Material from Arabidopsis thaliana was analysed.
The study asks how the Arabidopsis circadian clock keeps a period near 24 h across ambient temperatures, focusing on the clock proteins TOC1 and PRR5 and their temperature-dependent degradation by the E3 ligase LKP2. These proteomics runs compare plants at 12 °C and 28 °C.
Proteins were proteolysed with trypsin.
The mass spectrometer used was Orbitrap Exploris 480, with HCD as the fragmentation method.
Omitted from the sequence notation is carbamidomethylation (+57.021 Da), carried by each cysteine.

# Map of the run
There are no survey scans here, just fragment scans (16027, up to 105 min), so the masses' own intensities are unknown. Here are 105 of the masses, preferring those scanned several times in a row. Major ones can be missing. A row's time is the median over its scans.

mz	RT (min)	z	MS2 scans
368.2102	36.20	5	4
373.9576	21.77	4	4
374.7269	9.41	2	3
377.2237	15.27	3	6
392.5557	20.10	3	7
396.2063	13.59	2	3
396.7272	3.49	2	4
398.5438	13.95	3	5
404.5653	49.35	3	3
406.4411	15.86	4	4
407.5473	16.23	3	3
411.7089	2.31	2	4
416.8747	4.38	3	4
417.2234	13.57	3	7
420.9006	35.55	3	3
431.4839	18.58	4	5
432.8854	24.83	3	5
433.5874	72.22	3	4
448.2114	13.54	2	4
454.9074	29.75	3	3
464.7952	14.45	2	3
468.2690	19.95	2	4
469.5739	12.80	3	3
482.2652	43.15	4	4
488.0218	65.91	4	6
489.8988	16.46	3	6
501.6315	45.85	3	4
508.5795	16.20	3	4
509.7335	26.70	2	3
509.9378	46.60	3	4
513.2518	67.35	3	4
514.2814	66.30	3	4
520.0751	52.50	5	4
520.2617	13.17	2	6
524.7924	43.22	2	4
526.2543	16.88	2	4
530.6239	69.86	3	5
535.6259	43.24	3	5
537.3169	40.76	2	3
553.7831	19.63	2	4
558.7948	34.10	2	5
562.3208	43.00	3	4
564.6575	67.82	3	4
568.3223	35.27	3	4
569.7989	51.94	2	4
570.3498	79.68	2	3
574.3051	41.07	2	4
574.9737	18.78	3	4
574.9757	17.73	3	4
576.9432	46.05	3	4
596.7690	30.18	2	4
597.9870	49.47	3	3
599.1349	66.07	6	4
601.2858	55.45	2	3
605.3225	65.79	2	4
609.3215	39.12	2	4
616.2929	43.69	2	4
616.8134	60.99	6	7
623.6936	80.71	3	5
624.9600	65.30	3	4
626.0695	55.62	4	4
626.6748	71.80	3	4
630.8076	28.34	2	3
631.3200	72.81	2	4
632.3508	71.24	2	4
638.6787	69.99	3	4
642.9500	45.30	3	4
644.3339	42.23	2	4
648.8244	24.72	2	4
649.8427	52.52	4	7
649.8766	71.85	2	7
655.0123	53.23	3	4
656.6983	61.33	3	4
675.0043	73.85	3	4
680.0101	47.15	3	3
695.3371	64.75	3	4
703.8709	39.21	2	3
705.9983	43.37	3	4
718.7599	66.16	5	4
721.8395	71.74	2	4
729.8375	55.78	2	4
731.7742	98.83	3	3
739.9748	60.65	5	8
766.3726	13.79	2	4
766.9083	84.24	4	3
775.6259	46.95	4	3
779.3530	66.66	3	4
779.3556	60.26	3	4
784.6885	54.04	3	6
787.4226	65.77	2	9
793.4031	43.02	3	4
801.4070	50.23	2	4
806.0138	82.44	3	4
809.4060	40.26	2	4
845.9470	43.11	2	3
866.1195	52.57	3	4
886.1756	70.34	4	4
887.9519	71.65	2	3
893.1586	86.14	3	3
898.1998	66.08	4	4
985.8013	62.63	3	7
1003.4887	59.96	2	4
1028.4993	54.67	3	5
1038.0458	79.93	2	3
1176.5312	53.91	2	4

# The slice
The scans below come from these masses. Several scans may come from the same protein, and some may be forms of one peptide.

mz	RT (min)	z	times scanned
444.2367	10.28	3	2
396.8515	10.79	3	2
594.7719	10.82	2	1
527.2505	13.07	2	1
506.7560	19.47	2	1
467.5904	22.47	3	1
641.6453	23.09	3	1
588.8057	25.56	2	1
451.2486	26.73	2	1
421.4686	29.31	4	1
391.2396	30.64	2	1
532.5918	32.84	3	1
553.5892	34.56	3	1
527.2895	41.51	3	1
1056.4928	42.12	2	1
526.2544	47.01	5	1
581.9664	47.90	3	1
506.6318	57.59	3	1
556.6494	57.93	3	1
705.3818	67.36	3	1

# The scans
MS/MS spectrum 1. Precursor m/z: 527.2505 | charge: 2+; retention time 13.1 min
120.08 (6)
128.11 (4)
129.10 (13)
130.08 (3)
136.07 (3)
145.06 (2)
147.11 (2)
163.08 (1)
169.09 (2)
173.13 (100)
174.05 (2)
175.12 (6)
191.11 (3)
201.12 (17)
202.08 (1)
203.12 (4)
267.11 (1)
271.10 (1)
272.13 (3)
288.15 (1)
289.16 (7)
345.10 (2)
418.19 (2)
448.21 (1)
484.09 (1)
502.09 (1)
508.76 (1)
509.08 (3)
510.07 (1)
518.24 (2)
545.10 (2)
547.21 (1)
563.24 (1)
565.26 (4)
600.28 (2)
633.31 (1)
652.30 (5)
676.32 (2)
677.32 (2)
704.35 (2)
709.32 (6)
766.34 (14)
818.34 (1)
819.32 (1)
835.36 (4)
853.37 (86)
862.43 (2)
Match: TVSGGSFENR
Probability correct: 99%
Protein: Uncharacterized protein (AN1_LOCUS15393, A0A654FEI1)
Explained peaks: immonium F (120.08), SG internal (145.06), a2 (173.13), y1 (175.12), b2 (201.12), SGG internal (202.08), y2-NH3 (272.13), b3 (288.15), y2 (289.16), y3 (418.19), y4 (565.26), y5 (652.30), y6 (709.32), y7 (766.34), y8-H2O (835.36), y8 (853.37)

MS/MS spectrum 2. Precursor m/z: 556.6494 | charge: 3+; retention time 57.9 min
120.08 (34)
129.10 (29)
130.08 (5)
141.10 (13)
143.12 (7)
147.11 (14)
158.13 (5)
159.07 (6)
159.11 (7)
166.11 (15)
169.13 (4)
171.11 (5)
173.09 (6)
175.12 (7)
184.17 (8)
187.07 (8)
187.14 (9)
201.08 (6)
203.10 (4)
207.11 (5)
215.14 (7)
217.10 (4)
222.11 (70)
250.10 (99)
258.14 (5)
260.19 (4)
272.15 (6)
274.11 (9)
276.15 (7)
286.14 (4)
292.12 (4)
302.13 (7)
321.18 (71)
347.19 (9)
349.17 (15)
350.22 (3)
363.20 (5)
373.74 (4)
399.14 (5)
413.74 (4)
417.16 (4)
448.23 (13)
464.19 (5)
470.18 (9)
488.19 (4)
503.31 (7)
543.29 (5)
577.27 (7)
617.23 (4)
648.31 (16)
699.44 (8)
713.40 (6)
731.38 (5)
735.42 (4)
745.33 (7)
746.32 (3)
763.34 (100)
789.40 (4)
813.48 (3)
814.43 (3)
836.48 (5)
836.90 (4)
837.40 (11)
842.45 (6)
Match: RLPQAFEIGIPDRR
Probability correct: 90%
Protein: AAA+ ATPase domain-containing protein (At4g27680, A0A178V5Z4)
Explained peaks: immonium F (120.08), y2++ (166.11), y1 (175.12), y4++ (272.15), y7++ (413.74), y4 (543.29), b6 (713.40), b7 (842.45)

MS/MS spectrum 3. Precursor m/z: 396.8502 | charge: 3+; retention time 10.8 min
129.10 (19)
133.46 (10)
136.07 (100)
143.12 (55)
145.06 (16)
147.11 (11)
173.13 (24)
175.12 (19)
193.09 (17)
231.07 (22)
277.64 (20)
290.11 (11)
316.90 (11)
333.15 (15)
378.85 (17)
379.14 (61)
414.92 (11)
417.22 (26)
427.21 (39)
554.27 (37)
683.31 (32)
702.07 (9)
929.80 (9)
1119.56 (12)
Match: DGYGIEHQNR
Probability correct: 99%
Protein: Uncharacterized protein (AN1_LOCUS15393, A0A654FEI1)
Explained peaks: immonium Y (136.07), a2 (145.06), y1 (175.12), y4++ (277.64), y3 (417.22), y7++ (427.21), y4 (554.27), y5 (683.31)

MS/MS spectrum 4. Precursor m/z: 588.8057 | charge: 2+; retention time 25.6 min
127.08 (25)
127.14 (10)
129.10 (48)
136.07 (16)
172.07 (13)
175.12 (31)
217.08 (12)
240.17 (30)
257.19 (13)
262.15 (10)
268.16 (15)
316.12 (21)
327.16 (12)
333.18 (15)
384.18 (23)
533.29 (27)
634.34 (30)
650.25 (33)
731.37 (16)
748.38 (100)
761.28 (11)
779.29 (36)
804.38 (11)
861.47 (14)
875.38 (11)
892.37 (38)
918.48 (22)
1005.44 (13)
Match: GSNGLNTSLASR
Probability correct: 90%
Protein: Uncharacterized protein (AN1_LOCUS15393, A0A654FEI1)
Explained peaks: y1 (175.12), y2 (262.15), b4 (316.12), y3 (333.18), y5 (533.29), y6 (634.34), y7 (748.38), y8 (861.47), y9 (918.48)

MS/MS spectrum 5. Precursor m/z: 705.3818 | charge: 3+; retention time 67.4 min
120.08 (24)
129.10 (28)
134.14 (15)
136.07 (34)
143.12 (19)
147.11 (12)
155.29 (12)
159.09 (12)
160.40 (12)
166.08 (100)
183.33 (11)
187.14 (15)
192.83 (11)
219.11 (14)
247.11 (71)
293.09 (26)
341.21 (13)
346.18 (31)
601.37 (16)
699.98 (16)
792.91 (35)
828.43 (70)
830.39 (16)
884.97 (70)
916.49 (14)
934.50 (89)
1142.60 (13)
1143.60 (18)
Match: VM[+15.9949]VLAATNRPSELDEAILR
Probability correct: 90%
Protein: AAA+ ATPase domain-containing protein (At4g27680, A0A178V5Z4)
Explained peaks: a2 (219.11), b2 (247.11), b3 (346.18), y5 (601.37), y14++ (792.91), y15++ (828.43), y16++ (884.97), y17++ (934.50), y10 (1142.60), y10 iso1 (1143.60)

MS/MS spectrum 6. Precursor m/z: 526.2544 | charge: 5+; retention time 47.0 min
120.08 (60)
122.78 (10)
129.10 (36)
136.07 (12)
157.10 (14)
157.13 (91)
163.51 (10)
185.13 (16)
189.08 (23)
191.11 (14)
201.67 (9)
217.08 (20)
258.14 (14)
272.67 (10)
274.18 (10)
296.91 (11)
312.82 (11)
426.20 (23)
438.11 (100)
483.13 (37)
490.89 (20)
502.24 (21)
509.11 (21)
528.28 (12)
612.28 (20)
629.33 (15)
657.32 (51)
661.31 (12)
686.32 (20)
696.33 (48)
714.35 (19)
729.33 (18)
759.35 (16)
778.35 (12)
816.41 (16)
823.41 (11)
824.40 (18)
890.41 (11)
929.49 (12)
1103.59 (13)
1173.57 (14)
Match: SRLGNELSESPSFSDGLHSSEHVR
Probability correct: 90%
Protein: Uncharacterized protein (AN1_LOCUS15393, A0A654FEI1)
Explained peaks: immonium F (120.08), y2 (274.18), b5 (528.28), y11++ (612.28), a6 (629.33), b6 (657.32), y6-H2O (696.33), y6 (714.35), y13++ (729.33)

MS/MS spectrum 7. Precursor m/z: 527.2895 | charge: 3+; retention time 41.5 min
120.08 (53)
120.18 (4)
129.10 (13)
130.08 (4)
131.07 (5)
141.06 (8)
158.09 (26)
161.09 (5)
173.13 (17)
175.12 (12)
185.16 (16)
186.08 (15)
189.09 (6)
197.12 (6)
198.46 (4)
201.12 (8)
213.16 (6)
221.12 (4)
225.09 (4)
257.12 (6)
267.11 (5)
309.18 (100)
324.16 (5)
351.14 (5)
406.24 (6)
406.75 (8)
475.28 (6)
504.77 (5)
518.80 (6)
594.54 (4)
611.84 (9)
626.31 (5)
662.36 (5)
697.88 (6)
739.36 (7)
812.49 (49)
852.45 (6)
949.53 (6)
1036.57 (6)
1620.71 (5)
Match: NAATSVSHPQLSVLR
Probability correct: 99%
Protein: Uncharacterized protein (AN1_LOCUS15393, A0A654FEI1)
Explained peaks: a2 (158.09), y1 (175.12), b2 (186.08), b3 (257.12), VSH internal (324.16), y7++ (406.75), y8++ (475.28), y11++ (611.84), y12++ (662.36), y13++ (697.88), y7 (812.49), y9 (1036.57)

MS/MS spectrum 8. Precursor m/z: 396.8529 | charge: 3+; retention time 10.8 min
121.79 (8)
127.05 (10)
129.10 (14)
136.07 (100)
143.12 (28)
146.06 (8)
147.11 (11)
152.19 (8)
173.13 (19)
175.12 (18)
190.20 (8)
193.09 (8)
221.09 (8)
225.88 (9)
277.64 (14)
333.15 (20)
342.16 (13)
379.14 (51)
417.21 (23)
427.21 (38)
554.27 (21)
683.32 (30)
Same precursor as scan 3 and at about the same time. Shared peaks include scan 3's y1, y3, y4, y4++, y5 and y7++.
Match: DGYGIEHQNR
Probability correct: 99%
Protein: Uncharacterized protein (AN1_LOCUS15393, A0A654FEI1)
Explained peaks: immonium Y (136.07), y1 (175.12), GY-CO internal (193.09), GY internal (221.09), y4++ (277.64), y5-H2O++ (333.15), y5++ (342.16), y3 (417.21), y7++ (427.21), y4 (554.27), y5 (683.32)

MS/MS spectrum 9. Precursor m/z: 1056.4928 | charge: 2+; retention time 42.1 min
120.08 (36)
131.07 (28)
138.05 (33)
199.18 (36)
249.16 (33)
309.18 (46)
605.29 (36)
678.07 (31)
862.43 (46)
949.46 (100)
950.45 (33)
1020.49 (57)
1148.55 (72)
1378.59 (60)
Match: IYGGTELDDGAASGTVGGQTSR
Probability correct: 60%
Alternative assignments: something unlisted - 40%
Protein: Uncharacterized protein (AN1_LOCUS15393, A0A654FEI1), if the peptide is right
Explained peaks: a2 (249.16), y6 (605.29), y9 (862.43), y10 (949.46), y11 (1020.49), y13 (1148.55)

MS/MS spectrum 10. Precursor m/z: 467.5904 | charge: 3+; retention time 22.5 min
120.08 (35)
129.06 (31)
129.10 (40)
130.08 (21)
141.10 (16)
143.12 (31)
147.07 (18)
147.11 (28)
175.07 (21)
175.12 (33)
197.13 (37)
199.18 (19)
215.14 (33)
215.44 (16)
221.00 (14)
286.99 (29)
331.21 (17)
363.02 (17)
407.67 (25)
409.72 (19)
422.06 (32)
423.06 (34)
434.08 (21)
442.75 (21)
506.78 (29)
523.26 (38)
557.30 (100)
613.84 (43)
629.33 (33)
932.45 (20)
Match: SSLTQVRPVSGGGR
Probability correct: 90%
Protein: Uncharacterized protein (AN1_LOCUS15393, A0A654FEI1)
Explained peaks: a2 (147.07), b2 (175.07), y1 (175.12), y9++ (442.75), y10++ (506.78), y11++ (557.30), y12++ (613.84), y7 (629.33)

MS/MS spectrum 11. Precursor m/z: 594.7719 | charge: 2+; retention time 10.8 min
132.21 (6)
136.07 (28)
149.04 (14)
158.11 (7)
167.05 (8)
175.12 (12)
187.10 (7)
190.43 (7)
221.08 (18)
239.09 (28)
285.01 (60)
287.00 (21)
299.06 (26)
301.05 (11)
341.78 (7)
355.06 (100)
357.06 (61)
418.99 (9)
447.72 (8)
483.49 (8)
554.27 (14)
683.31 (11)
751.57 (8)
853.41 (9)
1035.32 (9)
Same neutral mass as scan 3, in a different charge state and at about the same time. The peaks in common include scan 3's y1, y4 and y5.
Match: DGYGIEHQNR
Probability correct: 90%
Protein: Uncharacterized protein (AN1_LOCUS15393, A0A654FEI1)
Explained peaks: immonium Y (136.07), y1 (175.12), y4 (554.27), y5 (683.31), y7 (853.41)

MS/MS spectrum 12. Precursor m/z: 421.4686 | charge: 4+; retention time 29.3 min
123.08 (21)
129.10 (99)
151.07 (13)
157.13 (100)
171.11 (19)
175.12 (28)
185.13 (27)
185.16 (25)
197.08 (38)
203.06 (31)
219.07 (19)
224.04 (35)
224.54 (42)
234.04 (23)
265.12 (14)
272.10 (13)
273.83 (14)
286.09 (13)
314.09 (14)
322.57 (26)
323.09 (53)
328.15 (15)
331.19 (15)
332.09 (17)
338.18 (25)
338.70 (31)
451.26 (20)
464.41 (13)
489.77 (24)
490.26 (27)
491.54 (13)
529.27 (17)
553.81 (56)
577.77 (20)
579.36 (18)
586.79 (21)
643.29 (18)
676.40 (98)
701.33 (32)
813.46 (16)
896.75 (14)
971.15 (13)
Match: ALPTENDEHPKIYR
Probability correct: 99%
Protein: Large ribosomal subunit protein eL20x (RPL18AC, Q9LUD4)
Explained peaks: a2 (157.13), y1 (175.12), b2 (185.13), y2 (338.18), y5++ (338.70), y3 (451.26), y8++ (529.27), y9-NH3++ (577.77), y4 (579.36), y5 (676.40), y11++ (701.33), y6 (813.46)

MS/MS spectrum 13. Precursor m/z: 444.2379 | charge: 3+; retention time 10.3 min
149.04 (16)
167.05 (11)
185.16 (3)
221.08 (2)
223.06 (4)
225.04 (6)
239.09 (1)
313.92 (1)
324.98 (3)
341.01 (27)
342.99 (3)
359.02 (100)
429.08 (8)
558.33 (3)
Match: VLSTEQDPSAKR
Probability correct: 60%
Alternative assignments: something unlisted - 40%
Protein: Coatomer subunit beta-1 (At4g31480, Q9SV21) (or a close relative), if the peptide is right
Explained peaks: a2 (185.16), y5 (558.33)

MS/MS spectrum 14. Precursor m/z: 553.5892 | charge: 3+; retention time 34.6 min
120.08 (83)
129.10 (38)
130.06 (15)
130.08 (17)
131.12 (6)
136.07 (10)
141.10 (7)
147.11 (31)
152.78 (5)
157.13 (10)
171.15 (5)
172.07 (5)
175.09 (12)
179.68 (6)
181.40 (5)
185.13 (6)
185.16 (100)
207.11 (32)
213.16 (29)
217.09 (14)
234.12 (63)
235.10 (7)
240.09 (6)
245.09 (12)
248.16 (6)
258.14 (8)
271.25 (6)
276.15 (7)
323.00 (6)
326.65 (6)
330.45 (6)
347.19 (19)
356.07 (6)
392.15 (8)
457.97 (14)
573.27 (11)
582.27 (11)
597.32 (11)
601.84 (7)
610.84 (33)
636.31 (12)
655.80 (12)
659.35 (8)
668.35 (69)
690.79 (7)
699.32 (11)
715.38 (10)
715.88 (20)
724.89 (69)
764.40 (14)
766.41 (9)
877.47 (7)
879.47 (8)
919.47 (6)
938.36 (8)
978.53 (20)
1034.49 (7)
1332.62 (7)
Match: NFSFEDANHHIAEK
Probability correct: 99%
Protein: NADH dehydrogenase [ubiquinone] 1 alpha subcomplex subunit 9, mitochondrial (At2g20360, Q9SK66)
Explained peaks: immonium F (120.08), y1-H2O (129.10), y1-NH3 (130.08), y1 (147.11), a2 (234.12), b2-NH3 (245.09), y2-H2O (258.14), y2 (276.15), y3 (347.19), y10++ (582.27), y5 (597.32), y11++ (655.80), y12++ (699.32), y8 (919.47), y9 (1034.49)

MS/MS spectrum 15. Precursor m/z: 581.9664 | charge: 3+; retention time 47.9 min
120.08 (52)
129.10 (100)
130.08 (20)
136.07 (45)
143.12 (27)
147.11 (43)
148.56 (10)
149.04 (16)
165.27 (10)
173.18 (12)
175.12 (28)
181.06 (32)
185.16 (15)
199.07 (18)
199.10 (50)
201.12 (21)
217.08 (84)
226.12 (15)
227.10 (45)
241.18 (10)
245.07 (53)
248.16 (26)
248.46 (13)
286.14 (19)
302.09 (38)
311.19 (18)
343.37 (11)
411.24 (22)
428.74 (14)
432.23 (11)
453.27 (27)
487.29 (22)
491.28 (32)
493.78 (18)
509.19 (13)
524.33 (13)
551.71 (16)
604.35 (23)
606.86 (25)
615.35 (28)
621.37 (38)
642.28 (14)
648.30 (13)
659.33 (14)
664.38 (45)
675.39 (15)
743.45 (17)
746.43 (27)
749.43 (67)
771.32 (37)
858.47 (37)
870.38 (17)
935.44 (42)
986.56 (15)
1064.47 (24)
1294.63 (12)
Match: GSREPDEVQAAISGISK
Probability correct: 90%
Protein: AAA+ ATPase domain-containing protein (At4g27680, A0A178V5Z4)
Explained peaks: y1-H2O (129.10), y1-NH3 (130.08), y1 (147.11), y9-H2O++ (428.74), y10++ (487.29), y5 (491.28), y6 (604.35), b6 (642.28), y7 (675.39), y8 (746.43), b7 (771.32), b8 (870.38)
Likely co-fragmented peptide: DEGIDLLKDKQALQR/3 at m/z 581.32, with y1 (175.12), b2 (245.07), b3 (302.09), y5 (615.35), y6 (743.45), y7 (858.47), y8 (986.56)

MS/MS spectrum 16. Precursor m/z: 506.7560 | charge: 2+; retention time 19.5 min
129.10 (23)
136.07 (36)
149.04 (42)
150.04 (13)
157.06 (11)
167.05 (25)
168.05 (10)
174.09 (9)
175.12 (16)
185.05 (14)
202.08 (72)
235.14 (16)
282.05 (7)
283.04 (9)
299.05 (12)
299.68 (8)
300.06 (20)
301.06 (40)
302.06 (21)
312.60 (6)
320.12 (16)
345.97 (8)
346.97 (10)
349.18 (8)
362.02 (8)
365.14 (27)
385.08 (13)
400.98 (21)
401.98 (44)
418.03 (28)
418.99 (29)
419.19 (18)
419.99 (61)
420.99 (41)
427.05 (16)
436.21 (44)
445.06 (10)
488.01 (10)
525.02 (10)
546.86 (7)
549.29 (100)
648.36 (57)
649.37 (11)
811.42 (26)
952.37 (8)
Match: SNYVLSSSR
Probability correct: 99%
Protein: Uncharacterized protein (AN1_LOCUS15393, A0A654FEI1)
Explained peaks: immonium Y (136.07), a2 (174.09), y1 (175.12), b2-NH3 (185.05), b2 (202.08), y3 (349.18), b3 (365.14), y4-NH3 (419.19), y4 (436.21), y5 (549.29), y6 (648.36), y7 (811.42)

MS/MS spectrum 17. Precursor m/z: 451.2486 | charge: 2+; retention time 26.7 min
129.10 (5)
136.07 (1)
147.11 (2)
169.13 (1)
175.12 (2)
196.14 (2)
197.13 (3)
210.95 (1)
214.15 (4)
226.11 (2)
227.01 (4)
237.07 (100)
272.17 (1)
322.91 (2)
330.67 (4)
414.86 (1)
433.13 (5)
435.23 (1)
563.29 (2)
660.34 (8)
Match: QLPQYPR
Probability correct: 99%
Protein: Mitogen-activated protein kinase 4 (MPK4, Q39024) (or a close relative)
Explained peaks: immonium Y (136.07), y1 (175.12), a2 (214.15), y2 (272.17), y5++ (330.67), y3 (435.23), y4 (563.29), y5 (660.34)

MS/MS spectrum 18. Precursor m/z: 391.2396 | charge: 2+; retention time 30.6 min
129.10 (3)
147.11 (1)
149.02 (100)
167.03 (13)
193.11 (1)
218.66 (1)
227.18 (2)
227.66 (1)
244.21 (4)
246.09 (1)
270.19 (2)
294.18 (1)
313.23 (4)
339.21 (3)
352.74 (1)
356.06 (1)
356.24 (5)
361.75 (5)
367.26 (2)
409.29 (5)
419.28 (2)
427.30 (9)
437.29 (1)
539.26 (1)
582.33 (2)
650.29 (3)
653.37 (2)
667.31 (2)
Match: KVGHNVK
Probability correct: 30%
Alternative assignments: something unlisted - 70%
Protein: Putative MuDR-like transposon protein (T3F12.3, O22273), if the peptide is right
Explained peaks: y1 (147.11), y6 (653.37)

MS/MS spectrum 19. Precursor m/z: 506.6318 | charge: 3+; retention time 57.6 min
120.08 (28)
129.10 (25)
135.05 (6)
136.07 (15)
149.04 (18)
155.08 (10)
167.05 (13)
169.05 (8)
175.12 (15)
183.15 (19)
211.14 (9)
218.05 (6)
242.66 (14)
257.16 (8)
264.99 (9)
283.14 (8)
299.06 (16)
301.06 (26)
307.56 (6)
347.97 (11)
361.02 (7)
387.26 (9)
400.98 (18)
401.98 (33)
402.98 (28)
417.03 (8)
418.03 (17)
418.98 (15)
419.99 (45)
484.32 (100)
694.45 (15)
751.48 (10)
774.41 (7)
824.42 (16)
Match: KKEYFAGPLPLVR
Probability correct: 99%
Protein: Uncharacterized protein (AN1_LOCUS15393, A0A654FEI1)
Explained peaks: immonium F (120.08), b2++ (129.10), immonium Y (136.07), GP internal (155.08), y1 (175.12), PL-CO internal (183.15), PL internal (211.14), y4++ (242.66), y2-NH3 (257.16), y3 (387.26), y4 (484.32), y6 (694.45), y7 (751.48), b7 (824.42)

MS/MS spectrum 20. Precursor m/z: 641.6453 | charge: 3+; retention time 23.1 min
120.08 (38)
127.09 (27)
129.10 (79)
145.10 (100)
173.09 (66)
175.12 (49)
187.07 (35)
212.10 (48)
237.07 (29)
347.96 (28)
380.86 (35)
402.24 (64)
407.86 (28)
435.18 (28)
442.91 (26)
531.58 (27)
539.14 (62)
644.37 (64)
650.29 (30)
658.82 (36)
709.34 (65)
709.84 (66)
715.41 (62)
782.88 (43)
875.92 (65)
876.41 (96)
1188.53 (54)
Match: ATGEFTKDENDANKLNR
Probability correct: 90%
Protein: Coatomer subunit beta-1 (At4g31480, Q9SV21) (or a close relative)
Explained peaks: immonium F (120.08), a2 (145.10), b2 (173.09), y1 (175.12), GE internal (187.07), b3-H2O (212.10), y3 (402.24), TGEF internal (435.18), y5 (644.37), y11++ (658.82), y12++ (709.34), y12++ iso1 (709.84), y6 (715.41), y13++ (782.88), y15++ (875.92), y10 (1188.53)

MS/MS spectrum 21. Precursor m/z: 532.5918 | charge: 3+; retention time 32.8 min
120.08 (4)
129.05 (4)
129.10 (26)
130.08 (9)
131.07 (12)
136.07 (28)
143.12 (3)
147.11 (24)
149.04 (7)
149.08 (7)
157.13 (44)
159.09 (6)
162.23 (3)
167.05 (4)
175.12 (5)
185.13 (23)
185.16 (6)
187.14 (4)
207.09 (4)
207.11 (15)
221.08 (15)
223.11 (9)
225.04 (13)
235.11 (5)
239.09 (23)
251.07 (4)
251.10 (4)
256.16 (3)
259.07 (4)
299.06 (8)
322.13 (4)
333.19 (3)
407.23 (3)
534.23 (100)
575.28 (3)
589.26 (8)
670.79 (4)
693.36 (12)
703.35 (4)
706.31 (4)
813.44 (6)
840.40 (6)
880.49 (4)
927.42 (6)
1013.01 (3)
Match: ALAYSYSHQQNWK
Probability correct: 99%
Protein: Protein IQ-DOMAIN 2 (IQD2, Q93ZH7)
Explained peaks: y1-H2O (129.10), y1-NH3 (130.08), immonium Y (136.07), y1 (147.11), a2 (157.13), immonium W (159.09), b2 (185.13), b3 (256.16), AYS internal (322.13), y2 (333.19), y4 (575.28), y9++ (589.26), y10++ (670.79), y11++ (706.31), y6 (840.40), y7 (927.42)

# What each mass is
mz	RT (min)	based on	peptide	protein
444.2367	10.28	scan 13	VLSTEQDPSAKR (uncertain)	At4g31480 (or a close relative), if the peptide is right
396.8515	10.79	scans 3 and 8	DGYGIEHQNR	Uncharacterized protein (A0A654FEI1)
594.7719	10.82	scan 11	DGYGIEHQNR	Uncharacterized protein (A0A654FEI1)
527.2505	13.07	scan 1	TVSGGSFENR	Uncharacterized protein (A0A654FEI1)
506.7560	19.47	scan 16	SNYVLSSSR	Uncharacterized protein (A0A654FEI1)
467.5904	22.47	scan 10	SSLTQVRPVSGGGR	Uncharacterized protein (A0A654FEI1)
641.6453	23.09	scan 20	ATGEFTKDENDANKLNR	At4g31480 (or a close relative)
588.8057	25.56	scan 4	GSNGLNTSLASR	Uncharacterized protein (A0A654FEI1)
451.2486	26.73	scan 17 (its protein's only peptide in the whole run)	QLPQYPR	MPK4 (or a close relative) (rests on one peptide)
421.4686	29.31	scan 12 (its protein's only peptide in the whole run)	ALPTENDEHPKIYR	RPL18AC (rests on one peptide)
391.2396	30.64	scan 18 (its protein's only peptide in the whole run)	KVGHNVK (only a guess)	T3F12.3, if the peptide is right (rests on one peptide)
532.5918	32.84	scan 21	ALAYSYSHQQNWK	IQD2
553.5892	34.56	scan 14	NFSFEDANHHIAEK	At2g20360
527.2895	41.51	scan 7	NAATSVSHPQLSVLR	Uncharacterized protein (A0A654FEI1)
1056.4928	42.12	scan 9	IYGGTELDDGAASGTVGGQTSR (uncertain)	Uncharacterized protein (A0A654FEI1), if the peptide is right
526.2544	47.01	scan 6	SRLGNELSESPSFSDGLHSSEHVR	Uncharacterized protein (A0A654FEI1)
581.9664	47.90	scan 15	GSREPDEVQAAISGISK	AAA+ ATPase domain-containing protein (A0A178V5Z4)
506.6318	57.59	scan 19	KKEYFAGPLPLVR	Uncharacterized protein (A0A654FEI1)
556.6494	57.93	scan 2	RLPQAFEIGIPDRR	AAA+ ATPase domain-containing protein (A0A178V5Z4)
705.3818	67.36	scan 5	VM[+15.9949]VLAATNRPSELDEAILR	AAA+ ATPase domain-containing protein (A0A178V5Z4)

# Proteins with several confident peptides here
- Scans 1, 3, 4, 6, 7, 8, 10, 11, 16 and 19: 8 peptides of Uncharacterized protein (AN1_LOCUS15393, A0A654FEI1). These scans cover residues 137-148, 232-268, 336-349, 385-393, 431-440, 1272-1286 and 1441-1450 of its 2212 residues. Scan 9 may belong here too.
- Scans 2, 5 and 15: 3 peptides of AAA+ ATPase domain-containing protein (At4g27680, A0A178V5Z4). These scans cover residues 224-256 and 356-372 of its 398 residues.